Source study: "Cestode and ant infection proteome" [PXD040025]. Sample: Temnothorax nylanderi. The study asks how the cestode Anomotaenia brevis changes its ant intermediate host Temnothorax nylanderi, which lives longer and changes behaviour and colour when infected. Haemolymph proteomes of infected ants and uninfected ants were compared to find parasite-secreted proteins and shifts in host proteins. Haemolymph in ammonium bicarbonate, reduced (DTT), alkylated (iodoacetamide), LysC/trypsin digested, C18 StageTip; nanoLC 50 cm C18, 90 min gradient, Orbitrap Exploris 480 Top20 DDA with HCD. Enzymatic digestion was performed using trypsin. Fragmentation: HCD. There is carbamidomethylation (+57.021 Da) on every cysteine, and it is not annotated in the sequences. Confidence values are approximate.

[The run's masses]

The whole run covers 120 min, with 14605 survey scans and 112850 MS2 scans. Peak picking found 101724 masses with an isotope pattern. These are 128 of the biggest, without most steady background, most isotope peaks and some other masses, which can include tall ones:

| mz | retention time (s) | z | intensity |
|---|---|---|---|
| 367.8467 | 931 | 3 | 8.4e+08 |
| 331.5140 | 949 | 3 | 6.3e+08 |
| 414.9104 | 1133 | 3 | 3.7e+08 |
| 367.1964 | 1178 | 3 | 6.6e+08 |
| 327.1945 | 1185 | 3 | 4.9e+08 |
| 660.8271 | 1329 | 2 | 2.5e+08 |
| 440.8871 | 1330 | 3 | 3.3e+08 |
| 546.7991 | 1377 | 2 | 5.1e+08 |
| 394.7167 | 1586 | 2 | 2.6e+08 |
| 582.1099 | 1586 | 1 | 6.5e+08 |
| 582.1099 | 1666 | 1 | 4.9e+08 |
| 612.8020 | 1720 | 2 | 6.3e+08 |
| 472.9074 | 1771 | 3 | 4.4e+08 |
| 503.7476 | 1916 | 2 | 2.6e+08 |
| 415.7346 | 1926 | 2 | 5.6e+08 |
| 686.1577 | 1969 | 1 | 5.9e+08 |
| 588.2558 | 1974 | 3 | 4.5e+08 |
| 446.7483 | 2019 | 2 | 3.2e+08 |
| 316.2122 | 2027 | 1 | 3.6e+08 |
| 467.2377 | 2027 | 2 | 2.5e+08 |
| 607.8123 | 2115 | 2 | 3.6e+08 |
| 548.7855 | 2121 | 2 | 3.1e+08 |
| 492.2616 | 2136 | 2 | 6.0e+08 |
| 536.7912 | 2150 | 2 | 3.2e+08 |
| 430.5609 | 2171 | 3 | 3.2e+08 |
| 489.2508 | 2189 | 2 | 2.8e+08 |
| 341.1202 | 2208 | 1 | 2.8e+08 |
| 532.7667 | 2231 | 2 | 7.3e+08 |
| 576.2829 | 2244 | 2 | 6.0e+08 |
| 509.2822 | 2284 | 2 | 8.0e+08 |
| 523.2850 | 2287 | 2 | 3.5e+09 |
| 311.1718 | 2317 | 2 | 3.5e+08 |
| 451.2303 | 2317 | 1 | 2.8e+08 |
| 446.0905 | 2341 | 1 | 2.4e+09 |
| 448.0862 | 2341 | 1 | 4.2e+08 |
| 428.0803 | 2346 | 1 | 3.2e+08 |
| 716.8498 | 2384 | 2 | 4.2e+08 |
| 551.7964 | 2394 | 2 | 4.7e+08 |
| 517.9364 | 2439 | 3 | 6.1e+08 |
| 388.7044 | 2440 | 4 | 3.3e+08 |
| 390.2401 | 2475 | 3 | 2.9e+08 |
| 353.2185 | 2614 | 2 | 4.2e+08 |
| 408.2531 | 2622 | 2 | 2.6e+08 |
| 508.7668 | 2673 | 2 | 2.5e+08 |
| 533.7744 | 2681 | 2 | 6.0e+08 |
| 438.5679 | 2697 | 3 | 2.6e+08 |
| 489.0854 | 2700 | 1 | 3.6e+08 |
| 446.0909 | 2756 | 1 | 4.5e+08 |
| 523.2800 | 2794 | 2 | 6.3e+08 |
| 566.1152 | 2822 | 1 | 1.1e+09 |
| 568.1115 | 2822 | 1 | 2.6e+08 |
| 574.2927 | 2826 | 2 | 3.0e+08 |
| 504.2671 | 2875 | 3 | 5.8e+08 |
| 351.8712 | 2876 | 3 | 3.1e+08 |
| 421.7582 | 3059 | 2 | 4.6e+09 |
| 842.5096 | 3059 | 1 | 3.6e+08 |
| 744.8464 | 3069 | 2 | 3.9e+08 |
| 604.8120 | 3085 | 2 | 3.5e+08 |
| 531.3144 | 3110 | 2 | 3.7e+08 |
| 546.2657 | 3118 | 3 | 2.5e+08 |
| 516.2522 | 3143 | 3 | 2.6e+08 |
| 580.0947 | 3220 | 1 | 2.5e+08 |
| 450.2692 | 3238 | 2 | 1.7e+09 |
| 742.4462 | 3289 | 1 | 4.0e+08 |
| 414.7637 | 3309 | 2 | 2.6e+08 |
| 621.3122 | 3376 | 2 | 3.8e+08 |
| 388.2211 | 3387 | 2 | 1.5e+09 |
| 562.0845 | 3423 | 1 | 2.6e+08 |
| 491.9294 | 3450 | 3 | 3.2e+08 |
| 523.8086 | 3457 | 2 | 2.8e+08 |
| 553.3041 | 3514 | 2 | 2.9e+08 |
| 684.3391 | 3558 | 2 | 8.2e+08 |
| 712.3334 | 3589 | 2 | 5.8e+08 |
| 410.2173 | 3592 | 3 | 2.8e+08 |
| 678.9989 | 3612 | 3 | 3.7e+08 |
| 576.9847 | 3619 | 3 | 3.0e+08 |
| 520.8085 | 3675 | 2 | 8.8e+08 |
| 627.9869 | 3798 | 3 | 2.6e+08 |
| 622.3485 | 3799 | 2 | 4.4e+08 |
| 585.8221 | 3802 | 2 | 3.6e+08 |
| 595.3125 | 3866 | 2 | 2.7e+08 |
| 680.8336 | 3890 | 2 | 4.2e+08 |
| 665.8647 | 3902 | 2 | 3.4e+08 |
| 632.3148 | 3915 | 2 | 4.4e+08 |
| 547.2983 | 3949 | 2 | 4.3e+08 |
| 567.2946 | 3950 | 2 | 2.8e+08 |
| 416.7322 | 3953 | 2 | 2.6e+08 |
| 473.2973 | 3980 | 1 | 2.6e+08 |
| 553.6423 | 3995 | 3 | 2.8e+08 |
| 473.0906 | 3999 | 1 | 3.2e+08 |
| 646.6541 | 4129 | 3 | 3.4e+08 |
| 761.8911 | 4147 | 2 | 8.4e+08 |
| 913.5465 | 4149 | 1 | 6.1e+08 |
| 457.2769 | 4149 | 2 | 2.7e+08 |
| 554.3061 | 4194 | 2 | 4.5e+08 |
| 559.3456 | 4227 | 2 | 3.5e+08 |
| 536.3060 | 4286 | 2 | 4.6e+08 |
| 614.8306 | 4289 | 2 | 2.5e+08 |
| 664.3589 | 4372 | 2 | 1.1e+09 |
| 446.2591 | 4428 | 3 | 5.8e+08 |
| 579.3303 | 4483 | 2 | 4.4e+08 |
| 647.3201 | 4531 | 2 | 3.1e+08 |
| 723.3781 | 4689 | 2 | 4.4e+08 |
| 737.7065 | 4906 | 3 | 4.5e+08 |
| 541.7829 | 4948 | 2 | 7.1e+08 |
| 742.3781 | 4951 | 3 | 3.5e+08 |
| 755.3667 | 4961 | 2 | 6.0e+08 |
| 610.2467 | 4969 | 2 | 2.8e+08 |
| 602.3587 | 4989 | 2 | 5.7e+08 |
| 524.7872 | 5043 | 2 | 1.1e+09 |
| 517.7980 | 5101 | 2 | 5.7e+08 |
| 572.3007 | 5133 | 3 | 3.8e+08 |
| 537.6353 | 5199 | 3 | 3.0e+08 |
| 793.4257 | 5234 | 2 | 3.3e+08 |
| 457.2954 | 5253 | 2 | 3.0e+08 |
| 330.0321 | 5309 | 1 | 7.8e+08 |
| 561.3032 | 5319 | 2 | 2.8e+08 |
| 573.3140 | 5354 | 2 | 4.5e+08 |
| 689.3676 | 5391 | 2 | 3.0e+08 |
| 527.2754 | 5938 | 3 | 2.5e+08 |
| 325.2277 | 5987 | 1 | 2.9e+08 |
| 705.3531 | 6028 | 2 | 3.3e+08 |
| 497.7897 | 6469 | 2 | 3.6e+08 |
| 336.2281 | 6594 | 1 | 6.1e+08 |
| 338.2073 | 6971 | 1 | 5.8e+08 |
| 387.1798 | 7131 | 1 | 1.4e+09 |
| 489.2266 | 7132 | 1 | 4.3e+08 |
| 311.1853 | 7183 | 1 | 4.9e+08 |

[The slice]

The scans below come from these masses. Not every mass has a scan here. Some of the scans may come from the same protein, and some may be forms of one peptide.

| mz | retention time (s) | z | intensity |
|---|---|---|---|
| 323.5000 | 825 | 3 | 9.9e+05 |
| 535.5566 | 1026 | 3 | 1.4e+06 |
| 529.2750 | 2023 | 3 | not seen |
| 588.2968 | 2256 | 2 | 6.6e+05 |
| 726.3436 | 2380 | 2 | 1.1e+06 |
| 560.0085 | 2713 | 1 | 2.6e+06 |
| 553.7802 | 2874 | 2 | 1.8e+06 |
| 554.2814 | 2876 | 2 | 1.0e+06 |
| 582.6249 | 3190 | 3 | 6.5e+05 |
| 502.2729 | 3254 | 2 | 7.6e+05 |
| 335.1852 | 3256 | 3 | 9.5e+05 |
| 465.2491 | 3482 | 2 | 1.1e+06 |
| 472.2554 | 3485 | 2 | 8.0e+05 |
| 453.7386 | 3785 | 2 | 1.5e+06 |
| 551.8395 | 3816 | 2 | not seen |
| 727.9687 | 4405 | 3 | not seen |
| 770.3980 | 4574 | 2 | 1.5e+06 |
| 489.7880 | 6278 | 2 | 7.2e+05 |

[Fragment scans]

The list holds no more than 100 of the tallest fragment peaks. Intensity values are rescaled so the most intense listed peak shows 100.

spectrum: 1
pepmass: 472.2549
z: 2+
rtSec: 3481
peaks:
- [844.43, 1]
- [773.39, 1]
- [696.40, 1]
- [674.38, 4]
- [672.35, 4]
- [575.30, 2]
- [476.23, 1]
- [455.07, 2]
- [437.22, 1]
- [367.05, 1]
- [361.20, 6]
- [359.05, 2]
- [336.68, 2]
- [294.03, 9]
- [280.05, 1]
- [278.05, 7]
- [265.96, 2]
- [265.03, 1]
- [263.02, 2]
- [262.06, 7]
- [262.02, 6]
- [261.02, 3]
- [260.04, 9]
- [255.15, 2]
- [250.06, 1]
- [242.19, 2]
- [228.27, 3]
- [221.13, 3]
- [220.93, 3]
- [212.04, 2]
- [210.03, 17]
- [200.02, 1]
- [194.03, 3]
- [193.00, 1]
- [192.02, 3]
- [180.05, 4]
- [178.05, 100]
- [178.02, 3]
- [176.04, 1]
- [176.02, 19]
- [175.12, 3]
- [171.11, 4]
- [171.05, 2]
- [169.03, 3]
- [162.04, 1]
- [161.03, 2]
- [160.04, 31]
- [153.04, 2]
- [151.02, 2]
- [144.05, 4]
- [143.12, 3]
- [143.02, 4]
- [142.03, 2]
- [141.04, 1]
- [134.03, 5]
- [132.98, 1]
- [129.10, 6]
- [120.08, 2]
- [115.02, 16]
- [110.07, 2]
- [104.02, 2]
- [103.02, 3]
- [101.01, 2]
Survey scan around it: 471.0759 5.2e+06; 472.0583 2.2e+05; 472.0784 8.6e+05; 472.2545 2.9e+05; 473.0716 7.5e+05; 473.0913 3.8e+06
Assignment: VATPVDWR [very likely, 90%]
Fragment matches: [(143.12, "a2"), (171.11, "b2"), (175.12, "y1"), (336.68, "y5++"), (361.20, "y2"), (476.23, "y3"), (575.30, "y4"), (672.35, "y5"), (773.39, "y6"), (844.43, "y7")]

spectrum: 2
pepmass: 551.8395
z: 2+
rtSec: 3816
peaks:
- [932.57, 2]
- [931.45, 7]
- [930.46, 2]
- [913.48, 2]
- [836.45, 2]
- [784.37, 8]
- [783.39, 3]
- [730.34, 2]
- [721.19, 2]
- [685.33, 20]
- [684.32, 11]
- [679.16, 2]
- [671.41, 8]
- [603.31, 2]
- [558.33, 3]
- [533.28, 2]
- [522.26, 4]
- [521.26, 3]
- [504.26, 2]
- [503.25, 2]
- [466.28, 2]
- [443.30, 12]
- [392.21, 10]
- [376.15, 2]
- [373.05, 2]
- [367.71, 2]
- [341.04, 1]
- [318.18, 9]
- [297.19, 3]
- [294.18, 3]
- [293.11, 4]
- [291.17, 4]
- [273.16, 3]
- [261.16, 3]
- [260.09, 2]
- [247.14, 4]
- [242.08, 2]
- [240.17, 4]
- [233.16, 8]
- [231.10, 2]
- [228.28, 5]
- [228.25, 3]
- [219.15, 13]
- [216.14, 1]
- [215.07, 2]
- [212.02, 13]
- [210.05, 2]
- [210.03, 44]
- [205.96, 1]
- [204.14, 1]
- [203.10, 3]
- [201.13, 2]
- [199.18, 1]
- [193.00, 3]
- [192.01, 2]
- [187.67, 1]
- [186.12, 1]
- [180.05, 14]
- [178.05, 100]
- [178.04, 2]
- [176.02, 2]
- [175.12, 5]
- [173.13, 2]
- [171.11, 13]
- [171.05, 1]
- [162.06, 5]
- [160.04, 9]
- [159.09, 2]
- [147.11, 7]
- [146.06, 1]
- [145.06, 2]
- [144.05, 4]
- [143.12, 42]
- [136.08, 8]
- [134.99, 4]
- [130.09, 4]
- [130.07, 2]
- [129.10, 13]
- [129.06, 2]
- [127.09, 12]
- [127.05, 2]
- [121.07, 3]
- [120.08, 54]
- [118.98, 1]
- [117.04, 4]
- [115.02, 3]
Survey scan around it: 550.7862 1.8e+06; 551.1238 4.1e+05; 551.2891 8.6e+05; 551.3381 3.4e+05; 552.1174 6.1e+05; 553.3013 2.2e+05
Assignment: AVFIIDPAKK with an M+1 precursor [likely, 80%]
Fragment matches: [(120.08, "Imm-F"), (129.10, "y1-H2O"), (130.09, "y1-NH3"), (143.12, "a2"), (147.11, "y1"), (171.11, "b2"), (297.19, "internal-PAK"), (318.18, "b3"), (443.30, "y4"), (558.33, "y5"), (671.41, "y6")]

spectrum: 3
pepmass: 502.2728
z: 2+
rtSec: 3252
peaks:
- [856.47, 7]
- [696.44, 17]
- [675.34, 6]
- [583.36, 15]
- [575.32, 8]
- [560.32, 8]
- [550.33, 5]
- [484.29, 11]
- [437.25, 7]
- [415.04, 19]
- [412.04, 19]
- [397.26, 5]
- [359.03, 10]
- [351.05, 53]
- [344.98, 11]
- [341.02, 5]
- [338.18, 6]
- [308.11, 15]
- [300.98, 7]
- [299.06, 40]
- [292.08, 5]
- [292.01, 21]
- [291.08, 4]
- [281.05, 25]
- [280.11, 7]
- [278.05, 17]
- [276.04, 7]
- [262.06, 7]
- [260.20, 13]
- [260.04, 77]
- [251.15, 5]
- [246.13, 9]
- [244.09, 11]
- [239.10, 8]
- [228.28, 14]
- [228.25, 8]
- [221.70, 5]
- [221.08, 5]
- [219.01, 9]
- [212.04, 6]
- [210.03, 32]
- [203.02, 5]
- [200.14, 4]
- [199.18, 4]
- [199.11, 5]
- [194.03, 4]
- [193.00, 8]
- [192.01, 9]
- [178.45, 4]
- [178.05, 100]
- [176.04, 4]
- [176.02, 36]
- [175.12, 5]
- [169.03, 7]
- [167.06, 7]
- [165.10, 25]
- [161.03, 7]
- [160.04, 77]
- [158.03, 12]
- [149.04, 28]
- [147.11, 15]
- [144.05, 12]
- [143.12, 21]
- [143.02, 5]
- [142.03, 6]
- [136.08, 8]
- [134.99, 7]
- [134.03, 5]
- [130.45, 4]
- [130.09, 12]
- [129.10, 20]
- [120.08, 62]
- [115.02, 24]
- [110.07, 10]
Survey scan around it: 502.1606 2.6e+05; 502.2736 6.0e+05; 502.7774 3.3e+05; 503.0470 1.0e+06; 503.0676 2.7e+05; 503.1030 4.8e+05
Assignment: FCIVSHLK [near certain, 99%]
Fragment matches: [(110.07, "Imm-H"), (120.08, "Imm-F"), (129.10, "y1-H2O"), (130.09, "y1-NH3"), (147.11, "y1"), (260.20, "y2"), (280.11, "a2"), (308.11, "b2"), (397.26, "y3"), (484.29, "y4"), (583.36, "y5"), (696.44, "y6"), (856.47, "y7")]

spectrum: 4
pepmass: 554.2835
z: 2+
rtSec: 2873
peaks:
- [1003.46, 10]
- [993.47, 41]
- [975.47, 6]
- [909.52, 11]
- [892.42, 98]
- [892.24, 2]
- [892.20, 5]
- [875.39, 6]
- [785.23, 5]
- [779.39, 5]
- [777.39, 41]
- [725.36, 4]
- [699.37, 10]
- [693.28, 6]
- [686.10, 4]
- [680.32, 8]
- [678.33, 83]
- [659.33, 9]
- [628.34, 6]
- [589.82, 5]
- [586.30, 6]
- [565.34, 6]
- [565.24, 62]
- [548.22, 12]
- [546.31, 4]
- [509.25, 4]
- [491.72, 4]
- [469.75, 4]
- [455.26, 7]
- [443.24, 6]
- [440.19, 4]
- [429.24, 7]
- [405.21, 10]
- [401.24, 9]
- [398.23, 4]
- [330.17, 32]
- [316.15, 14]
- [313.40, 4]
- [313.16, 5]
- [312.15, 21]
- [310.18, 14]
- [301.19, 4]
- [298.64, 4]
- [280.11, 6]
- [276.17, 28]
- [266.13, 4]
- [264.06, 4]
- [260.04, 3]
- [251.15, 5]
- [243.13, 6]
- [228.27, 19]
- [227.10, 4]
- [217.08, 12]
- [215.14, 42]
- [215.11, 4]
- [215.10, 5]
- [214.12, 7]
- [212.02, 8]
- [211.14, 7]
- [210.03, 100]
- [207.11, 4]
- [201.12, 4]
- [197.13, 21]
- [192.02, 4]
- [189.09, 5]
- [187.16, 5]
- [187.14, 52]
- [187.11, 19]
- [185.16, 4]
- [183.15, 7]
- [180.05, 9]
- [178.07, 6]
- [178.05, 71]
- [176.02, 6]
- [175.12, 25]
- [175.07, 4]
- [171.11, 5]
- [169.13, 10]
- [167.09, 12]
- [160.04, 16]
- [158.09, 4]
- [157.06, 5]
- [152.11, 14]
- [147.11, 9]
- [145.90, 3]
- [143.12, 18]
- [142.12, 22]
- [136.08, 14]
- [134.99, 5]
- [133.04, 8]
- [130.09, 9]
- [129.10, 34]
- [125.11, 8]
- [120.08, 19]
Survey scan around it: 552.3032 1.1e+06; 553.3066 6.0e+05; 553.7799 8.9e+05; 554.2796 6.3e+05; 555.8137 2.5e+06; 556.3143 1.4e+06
Assignment: LTDVICETR with an M+1 precursor [near certain, 99%]
Fragment matches: [(133.04, "Imm-C(cam)"), (158.09, "y1-NH3"), (175.12, "y1"), (187.11, "internal-DV-CO"), (187.14, "a2"), (189.09, "internal-TD-CO"), (197.13, "b2-H2O"), (215.10, "internal-DV"), (215.14, "b2"), (217.08, "internal-TD"), (276.17, "y2"), (316.15, "internal-TDV"), (330.17, "b3"), (405.21, "y3"), (429.24, "b4"), (548.22, "y4-NH3"), (565.24, "y4"), (678.33, "y5"), (777.39, "y6"), (875.39, "y7-NH3"), (892.42, "y7"), (993.47, "y8")]

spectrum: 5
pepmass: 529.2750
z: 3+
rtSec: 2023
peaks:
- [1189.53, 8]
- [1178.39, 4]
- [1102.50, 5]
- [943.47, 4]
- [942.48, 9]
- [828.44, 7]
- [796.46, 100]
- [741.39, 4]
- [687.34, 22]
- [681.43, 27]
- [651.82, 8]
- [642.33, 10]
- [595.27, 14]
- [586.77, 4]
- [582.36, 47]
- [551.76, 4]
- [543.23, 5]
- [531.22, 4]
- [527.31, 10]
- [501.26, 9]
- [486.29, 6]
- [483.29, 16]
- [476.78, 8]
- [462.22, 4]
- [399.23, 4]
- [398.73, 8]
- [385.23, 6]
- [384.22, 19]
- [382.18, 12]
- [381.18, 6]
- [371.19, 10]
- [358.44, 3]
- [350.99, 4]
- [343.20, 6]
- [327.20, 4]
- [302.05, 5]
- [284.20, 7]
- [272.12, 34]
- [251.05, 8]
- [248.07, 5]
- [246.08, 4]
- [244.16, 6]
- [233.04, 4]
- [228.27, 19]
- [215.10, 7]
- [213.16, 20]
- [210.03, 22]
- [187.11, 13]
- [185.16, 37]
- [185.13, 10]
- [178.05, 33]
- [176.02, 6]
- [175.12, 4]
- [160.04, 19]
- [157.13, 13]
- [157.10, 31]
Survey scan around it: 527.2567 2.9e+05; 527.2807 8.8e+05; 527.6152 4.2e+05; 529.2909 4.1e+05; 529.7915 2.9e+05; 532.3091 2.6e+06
Assignment: VIALSCNSVDSHRK [near certain, 99%]
Fragment matches: [(185.16, "a2"), (213.16, "b2"), (284.20, "b3"), (527.31, "y4"), (551.76, "y9++"), (586.77, "y10-NH3++"), (595.27, "y10++"), (642.33, "y5"), (651.82, "y11++"), (687.34, "y12++"), (741.39, "y6"), (828.44, "y7"), (942.48, "y8"), (1102.50, "y9"), (1189.53, "y10")]

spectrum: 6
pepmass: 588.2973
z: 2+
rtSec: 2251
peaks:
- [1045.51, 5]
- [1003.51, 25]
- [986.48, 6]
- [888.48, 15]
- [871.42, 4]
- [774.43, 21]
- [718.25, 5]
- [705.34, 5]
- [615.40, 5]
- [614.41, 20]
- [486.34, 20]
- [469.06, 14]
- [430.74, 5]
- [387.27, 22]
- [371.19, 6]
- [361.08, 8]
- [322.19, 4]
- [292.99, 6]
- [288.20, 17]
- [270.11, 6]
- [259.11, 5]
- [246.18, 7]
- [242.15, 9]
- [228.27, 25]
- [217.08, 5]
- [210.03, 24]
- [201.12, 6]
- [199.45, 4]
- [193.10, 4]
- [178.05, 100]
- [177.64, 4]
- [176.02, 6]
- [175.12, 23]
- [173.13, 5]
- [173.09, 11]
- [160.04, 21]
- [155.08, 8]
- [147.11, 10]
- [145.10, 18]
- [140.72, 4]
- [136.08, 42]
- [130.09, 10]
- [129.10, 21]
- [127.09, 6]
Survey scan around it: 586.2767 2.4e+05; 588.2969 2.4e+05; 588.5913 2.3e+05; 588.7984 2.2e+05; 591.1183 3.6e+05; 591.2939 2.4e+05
Assignment: ATDNCQVVIR [near certain, 99%]
Fragment matches: [(145.10, "a2"), (155.08, "b2-H2O"), (173.09, "b2"), (175.12, "y1"), (270.11, "b3-H2O"), (288.20, "y2"), (387.27, "y3"), (486.34, "y4"), (774.43, "y6"), (888.48, "y7"), (986.48, "y8-NH3"), (1003.51, "y8")]

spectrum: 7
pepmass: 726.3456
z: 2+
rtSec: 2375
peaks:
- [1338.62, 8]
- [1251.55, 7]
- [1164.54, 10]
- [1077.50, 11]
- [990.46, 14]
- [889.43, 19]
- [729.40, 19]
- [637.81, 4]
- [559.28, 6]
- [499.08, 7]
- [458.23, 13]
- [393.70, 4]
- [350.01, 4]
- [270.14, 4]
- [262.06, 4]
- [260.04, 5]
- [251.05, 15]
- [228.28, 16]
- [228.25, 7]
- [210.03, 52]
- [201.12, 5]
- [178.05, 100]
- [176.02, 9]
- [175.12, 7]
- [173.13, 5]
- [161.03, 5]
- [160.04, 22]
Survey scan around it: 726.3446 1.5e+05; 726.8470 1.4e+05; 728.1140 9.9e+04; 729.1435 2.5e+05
Assignment: LSSSSTCGLTGPER [near certain, 99%]
Fragment matches: [(173.13, "a2"), (175.12, "y1"), (201.12, "b2"), (270.14, "b3-H2O"), (458.23, "y4"), (559.28, "y5"), (729.40, "y7"), (889.43, "y8"), (990.46, "y9"), (1077.50, "y10"), (1164.54, "y11"), (1251.55, "y12"), (1338.62, "y13")]

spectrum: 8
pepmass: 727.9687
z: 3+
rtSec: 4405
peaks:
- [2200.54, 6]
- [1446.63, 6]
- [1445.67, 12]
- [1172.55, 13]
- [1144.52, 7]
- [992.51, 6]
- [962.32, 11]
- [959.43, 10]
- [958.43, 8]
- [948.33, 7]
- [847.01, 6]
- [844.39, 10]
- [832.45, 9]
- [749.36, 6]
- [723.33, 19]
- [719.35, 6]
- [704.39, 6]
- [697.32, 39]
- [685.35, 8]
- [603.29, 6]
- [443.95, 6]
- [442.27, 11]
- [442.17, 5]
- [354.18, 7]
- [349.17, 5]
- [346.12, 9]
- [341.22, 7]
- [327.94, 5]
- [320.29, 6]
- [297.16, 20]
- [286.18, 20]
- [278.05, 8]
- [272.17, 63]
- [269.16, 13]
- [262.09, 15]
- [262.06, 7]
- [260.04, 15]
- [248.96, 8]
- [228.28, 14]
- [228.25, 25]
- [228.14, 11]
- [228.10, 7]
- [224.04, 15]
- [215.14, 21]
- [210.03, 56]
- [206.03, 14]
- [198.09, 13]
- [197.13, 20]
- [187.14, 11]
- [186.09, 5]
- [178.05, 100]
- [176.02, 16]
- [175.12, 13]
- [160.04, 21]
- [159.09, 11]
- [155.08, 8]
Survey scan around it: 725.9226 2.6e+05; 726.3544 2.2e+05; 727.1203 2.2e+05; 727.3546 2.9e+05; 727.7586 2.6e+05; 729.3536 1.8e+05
Assignment: TCGQCEPGFWNFPHCQR with an M+1 precursor [very likely, 90%]
Fragment matches: [(159.09, "Imm-W"), (175.12, "y1"), (262.09, "b2"), (349.17, "y5++"), (697.32, "y5"), (723.33, "y11++"), (844.39, "y6"), (958.43, "y7"), (959.43, "y7 M+1"), (1144.52, "y8"), (1445.67, "y11")]

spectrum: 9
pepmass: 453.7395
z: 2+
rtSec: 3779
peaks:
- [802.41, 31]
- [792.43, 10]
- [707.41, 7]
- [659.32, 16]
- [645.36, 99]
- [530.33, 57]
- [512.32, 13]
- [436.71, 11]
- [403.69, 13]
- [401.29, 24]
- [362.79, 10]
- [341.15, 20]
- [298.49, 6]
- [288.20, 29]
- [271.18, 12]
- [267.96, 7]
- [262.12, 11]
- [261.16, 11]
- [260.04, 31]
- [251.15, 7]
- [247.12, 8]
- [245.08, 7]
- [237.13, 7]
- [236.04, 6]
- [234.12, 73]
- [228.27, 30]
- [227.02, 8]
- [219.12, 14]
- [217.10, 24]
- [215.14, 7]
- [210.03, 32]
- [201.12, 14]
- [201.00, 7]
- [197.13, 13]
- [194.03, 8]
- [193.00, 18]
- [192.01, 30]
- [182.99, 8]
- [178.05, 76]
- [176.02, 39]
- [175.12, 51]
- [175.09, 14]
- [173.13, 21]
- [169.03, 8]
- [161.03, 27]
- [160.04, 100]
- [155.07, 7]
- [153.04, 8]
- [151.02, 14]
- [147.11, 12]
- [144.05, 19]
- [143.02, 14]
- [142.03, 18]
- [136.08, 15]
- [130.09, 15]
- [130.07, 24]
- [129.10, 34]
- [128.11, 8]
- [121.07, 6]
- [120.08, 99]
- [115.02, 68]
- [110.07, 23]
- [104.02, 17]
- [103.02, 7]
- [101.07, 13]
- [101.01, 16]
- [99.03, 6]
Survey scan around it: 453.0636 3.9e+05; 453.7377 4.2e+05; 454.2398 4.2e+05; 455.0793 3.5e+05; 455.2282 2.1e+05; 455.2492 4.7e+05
Assignment: NFDEIIR [near certain, 99%]
Fragment matches: [(120.08, "Imm-F"), (175.12, "y1"), (234.12, "a2"), (262.12, "b2"), (271.18, "y2-NH3"), (288.20, "y2"), (401.29, "y3"), (512.32, "y4-H2O"), (530.33, "y4"), (645.36, "y5"), (792.43, "y6")]

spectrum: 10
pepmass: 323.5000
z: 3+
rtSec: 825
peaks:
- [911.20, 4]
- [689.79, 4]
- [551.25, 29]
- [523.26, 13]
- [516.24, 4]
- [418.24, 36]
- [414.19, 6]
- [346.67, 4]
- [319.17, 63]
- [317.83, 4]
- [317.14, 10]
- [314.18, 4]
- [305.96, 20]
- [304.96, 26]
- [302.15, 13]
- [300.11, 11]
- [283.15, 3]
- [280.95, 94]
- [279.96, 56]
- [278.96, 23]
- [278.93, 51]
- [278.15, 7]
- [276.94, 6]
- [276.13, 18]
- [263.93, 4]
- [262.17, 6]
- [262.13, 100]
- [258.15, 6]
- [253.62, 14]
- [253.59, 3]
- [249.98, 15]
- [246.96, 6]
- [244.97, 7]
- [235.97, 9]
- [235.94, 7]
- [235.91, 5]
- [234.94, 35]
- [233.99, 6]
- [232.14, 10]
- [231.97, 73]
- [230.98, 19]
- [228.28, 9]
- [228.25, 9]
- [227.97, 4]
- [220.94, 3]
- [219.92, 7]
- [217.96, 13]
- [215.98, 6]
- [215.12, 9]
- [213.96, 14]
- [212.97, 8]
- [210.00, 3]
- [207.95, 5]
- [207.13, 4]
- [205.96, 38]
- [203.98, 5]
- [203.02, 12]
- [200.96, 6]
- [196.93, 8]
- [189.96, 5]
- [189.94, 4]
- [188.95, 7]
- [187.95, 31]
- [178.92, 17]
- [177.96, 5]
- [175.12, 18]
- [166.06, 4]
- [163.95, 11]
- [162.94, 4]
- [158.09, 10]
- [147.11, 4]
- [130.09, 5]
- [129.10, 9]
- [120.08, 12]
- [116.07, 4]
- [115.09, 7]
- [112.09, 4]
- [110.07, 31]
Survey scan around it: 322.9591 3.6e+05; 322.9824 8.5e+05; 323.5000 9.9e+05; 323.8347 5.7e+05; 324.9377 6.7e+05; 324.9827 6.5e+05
Assignment: CRPHVSGR [near certain, 99%]
Fragment matches: [(110.07, "Imm-H"), (112.09, "Imm-R-NH3"), (158.09, "y1-NH3"), (175.12, "y1"), (215.12, "y2-NH3"), (232.14, "y2"), (276.13, "b4++"), (278.15, "y5++"), (300.11, "b2-NH3"), (302.15, "y3-NH3"), (317.14, "b2"), (317.83, "parent-NH3+++"), (319.17, "y3"), (414.19, "b3"), (418.24, "y4"), (523.26, "a4"), (551.25, "b4")]

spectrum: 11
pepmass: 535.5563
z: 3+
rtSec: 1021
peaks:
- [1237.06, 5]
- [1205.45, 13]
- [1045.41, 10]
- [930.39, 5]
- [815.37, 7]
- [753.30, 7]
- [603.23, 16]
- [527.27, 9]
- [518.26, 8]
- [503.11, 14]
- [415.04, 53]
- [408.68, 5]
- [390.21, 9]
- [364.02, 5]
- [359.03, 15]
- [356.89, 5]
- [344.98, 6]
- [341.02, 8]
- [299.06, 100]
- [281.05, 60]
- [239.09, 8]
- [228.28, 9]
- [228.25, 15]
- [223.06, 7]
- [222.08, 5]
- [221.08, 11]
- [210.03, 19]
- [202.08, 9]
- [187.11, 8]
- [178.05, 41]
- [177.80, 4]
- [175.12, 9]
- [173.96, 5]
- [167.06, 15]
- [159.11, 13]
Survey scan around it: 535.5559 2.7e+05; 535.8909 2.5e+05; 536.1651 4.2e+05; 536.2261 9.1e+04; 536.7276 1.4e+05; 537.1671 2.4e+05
Assignment: VSGGVCDDCQHNTR [near certain, 99%]
Fragment matches: [(159.11, "a2"), (175.12, "y1"), (187.11, "b2"), (390.21, "y3"), (527.27, "y4"), (603.23, "y9++"), (753.30, "y13++"), (815.37, "y6"), (930.39, "y7"), (1045.41, "y8"), (1205.45, "y9")]

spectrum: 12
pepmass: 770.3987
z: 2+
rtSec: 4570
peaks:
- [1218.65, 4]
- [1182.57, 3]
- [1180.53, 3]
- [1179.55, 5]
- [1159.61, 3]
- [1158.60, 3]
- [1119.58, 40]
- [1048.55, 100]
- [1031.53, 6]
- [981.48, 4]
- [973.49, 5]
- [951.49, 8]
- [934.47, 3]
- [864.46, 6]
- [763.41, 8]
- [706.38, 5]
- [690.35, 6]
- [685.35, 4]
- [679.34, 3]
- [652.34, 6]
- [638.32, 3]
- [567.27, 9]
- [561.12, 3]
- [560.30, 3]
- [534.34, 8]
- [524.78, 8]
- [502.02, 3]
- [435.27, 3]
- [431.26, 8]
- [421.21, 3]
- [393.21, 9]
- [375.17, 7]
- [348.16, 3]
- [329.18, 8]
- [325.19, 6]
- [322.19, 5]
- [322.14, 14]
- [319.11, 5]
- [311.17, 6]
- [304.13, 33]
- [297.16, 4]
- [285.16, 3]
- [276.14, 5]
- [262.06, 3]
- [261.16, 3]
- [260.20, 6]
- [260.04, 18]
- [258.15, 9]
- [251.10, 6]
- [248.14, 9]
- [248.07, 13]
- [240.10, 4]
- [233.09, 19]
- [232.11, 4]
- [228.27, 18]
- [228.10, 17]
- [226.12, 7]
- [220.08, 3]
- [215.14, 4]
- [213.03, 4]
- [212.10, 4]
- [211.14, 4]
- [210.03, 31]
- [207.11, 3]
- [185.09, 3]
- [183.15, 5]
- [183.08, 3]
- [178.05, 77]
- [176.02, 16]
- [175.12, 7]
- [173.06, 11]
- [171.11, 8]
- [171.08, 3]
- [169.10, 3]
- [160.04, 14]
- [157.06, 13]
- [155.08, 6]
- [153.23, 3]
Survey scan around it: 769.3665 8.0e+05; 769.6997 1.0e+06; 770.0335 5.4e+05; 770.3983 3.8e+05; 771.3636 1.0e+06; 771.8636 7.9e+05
Assignment: YSAVAPSTGGDVIFR [near certain, 99%]
Fragment matches: [(175.12, "y1"), (233.09, "b2-H2O"), (251.10, "b2"), (258.15, "internal-SAV"), (304.13, "b3-H2O"), (322.14, "b3"), (322.19, "y2"), (329.18, "internal-SAVA"), (393.21, "a4"), (421.21, "b4"), (435.27, "y3"), (524.78, "y10++"), (534.34, "y4"), (560.30, "y11++"), (763.41, "y7"), (864.46, "y8"), (934.47, "y9-NH3"), (951.49, "y9"), (1048.55, "y10"), (1119.58, "y11"), (1218.65, "y12")]

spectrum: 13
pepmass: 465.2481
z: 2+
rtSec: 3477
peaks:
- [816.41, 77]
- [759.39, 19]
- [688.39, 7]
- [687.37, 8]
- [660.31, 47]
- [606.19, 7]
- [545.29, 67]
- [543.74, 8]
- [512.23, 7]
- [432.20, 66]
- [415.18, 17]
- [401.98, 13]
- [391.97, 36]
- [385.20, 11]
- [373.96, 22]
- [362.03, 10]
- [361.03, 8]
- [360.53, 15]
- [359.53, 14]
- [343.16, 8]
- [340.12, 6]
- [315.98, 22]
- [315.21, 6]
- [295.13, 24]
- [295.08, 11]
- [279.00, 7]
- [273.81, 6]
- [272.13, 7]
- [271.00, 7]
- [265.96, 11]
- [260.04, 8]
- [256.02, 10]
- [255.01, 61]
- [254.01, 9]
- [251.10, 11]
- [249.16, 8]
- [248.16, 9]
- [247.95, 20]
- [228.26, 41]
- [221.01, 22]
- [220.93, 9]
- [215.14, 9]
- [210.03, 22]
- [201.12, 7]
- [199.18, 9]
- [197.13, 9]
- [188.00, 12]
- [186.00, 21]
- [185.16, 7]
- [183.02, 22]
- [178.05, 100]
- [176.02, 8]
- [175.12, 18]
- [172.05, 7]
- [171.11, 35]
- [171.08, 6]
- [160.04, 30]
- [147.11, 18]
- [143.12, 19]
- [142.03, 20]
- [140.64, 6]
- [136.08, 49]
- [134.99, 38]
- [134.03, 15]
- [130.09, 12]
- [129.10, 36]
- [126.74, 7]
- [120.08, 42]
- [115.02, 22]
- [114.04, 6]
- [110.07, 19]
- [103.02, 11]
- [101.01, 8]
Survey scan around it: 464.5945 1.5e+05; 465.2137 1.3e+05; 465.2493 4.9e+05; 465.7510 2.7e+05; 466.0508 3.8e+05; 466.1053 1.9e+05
Assignment: IGVDIPCR [near certain, 99%]
Fragment matches: [(143.12, "a2"), (171.11, "b2"), (175.12, "y1"), (385.20, "b4"), (415.18, "y3-NH3"), (432.20, "y3"), (545.29, "y4"), (660.31, "y5"), (759.39, "y6"), (816.41, "y7")]

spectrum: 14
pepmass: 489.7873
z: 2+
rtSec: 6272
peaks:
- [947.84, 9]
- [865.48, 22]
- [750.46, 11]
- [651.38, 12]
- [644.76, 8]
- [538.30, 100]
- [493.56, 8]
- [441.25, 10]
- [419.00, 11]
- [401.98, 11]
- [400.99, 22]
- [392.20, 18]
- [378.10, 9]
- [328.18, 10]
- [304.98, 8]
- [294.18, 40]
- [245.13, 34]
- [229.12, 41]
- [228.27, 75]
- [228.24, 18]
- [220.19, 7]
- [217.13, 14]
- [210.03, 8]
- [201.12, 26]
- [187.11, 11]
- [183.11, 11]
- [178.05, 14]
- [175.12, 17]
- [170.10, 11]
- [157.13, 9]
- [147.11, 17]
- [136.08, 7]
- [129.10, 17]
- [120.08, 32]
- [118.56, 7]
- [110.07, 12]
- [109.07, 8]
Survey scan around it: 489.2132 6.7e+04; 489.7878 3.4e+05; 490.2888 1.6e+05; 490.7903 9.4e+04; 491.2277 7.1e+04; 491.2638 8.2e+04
Assignment: IDVIPFFK [near certain, 99%]
Fragment matches: [(120.08, "Imm-F"), (129.10, "y1-H2O"), (147.11, "y1"), (201.12, "a2"), (217.13, "internal-PF-CO"), (229.12, "b2"), (245.13, "internal-PF"), (294.18, "y2"), (328.18, "b3"), (392.20, "internal-PFF"), (441.25, "y3"), (538.30, "y4"), (651.38, "y5"), (750.46, "y6"), (865.48, "y7")]

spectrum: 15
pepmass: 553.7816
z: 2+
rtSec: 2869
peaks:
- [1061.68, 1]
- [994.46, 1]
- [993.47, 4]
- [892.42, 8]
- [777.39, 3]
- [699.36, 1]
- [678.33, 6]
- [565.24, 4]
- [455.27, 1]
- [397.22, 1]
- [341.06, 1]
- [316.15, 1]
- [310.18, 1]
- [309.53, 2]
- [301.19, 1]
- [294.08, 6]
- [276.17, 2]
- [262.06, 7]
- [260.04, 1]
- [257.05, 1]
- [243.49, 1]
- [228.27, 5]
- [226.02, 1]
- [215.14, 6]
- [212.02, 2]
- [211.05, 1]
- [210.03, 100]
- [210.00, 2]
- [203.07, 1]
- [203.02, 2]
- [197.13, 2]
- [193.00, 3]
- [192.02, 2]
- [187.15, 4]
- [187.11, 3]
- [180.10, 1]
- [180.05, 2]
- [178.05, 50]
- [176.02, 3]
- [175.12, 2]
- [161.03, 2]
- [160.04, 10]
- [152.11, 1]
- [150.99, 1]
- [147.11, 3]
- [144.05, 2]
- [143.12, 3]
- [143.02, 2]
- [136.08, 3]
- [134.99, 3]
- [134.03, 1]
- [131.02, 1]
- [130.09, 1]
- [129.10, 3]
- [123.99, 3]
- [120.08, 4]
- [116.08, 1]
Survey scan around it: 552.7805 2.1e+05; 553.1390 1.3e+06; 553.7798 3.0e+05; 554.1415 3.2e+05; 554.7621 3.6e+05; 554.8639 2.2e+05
Assignment: LTDVICETR [very likely, 90%]
Fragment matches: [(175.12, "y1"), (187.15, "a2"), (197.13, "b2-H2O"), (215.14, "b2"), (276.17, "y2"), (565.24, "y4"), (678.33, "y5"), (777.39, "y6"), (892.42, "y7"), (993.47, "y8")]

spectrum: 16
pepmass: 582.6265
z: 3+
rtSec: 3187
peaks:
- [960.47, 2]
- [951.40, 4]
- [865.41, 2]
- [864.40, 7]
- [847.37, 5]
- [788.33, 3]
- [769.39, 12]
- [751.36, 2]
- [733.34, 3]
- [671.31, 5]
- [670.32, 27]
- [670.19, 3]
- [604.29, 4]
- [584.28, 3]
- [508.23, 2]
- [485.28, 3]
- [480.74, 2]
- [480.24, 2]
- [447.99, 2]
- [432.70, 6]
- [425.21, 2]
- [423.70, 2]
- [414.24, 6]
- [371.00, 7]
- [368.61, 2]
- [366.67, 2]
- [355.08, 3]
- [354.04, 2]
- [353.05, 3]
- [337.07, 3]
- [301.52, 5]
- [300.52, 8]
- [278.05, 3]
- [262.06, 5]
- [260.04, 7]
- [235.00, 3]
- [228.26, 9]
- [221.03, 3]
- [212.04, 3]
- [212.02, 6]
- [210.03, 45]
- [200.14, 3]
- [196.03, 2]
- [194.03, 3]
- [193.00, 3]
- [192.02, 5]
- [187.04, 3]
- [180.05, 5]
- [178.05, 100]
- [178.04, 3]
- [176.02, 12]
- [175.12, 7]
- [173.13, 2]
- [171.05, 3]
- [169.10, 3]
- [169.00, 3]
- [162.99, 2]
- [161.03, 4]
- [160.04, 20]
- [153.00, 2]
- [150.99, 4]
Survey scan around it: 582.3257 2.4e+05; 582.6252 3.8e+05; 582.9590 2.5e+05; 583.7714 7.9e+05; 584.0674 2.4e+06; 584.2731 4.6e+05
Assignment: QQHNIENIVSGTSYR [very likely, 85%]
Fragment matches: [(175.12, "y1"), (366.67, "b6-H2O++"), (414.24, "internal-NIVS"), (423.70, "b7-H2O++"), (425.21, "y3"), (432.70, "b7++"), (480.24, "b8-H2O++"), (480.74, "b8-NH3++"), (508.23, "b4"), (604.29, "b5-NH3"), (670.32, "y6"), (769.39, "y7"), (847.37, "b7-NH3"), (864.40, "b7")]

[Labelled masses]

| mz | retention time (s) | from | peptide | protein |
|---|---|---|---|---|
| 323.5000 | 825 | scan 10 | CRPHVSGR | Laminin subunit beta-2 (A0A6J1Q2F6) |
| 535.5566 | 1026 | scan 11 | VSGGVCDDCQHNTR | Laminin subunit beta-2 (A0A6J1Q2F6) |
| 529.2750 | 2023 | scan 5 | VIALSCNSVDSHRK | Peroxiredoxin-6-like (A0A6J1RMW6) |
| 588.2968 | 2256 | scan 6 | ATDNCQVVIR | Laminin subunit beta-2 (A0A6J1Q2F6) |
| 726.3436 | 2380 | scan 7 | LSSSSTCGLTGPER | Laminin subunit beta-2 (A0A6J1Q2F6) |
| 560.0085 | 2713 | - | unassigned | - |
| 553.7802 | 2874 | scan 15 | LTDVICETR | Laminin subunit beta-2 (A0A6J1Q2F6) |
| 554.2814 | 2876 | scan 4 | LTDVICETR with an M+1 precursor | Laminin subunit beta-2 (A0A6J1Q2F6) |
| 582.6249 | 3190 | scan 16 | QQHNIENIVSGTSYR | Laminin subunit beta-2 (A0A6J1Q2F6) |
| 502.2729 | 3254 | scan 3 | FCIVSHLK | Laminin subunit beta-2 (A0A6J1Q2F6) |
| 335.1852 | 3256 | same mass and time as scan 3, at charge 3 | FCIVSHLK | Laminin subunit beta-2 (A0A6J1Q2F6) |
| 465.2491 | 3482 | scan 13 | IGVDIPCR | Laminin subunit beta-2 (A0A6J1Q2F6) |
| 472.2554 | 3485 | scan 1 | VATPVDWR | Peroxiredoxin-6-like (A0A6J1RMW6) |
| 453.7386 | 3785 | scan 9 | NFDEIIR | Peroxiredoxin-6-like (A0A6J1RMW6) |
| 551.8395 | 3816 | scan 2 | AVFIIDPAKK with an M+1 precursor (uncertain) | Peroxiredoxin-6-like (A0A6J1RMW6), if the peptide is right |
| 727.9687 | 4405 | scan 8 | TCGQCEPGFWNFPHCQR with an M+1 precursor | Laminin subunit beta-2 (A0A6J1Q2F6) |
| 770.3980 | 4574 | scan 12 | YSAVAPSTGGDVIFR | Laminin subunit beta-2 (A0A6J1Q2F6) |
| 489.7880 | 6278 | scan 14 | IDVIPFFK | Laminin subunit beta-2 (A0A6J1Q2F6) |

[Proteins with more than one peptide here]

- Scans 1, 5 and 9: 3 peptides of Peroxiredoxin-6-like (LOC112468884, A0A6J1RMW6, Temnothorax curvispinosus). These scans cover residues 11-24, 99-105 and 118-125 of its 169 residues. Scan 2 may belong here too.
- Scans 3, 4, 6, 7, 8, 10, 11, 12, 13, 14, 15 and 16: 11 peptides of Laminin subunit beta-2 (LOC112457466, A0A6J1Q2F6, Temnothorax curvispinosus). These scans cover residues 482-503, 518-532, 608-631, 779-792, 952-959, 985-994, 1131-1138, 1268-1284 and 1326-1333 of its 2191 residues.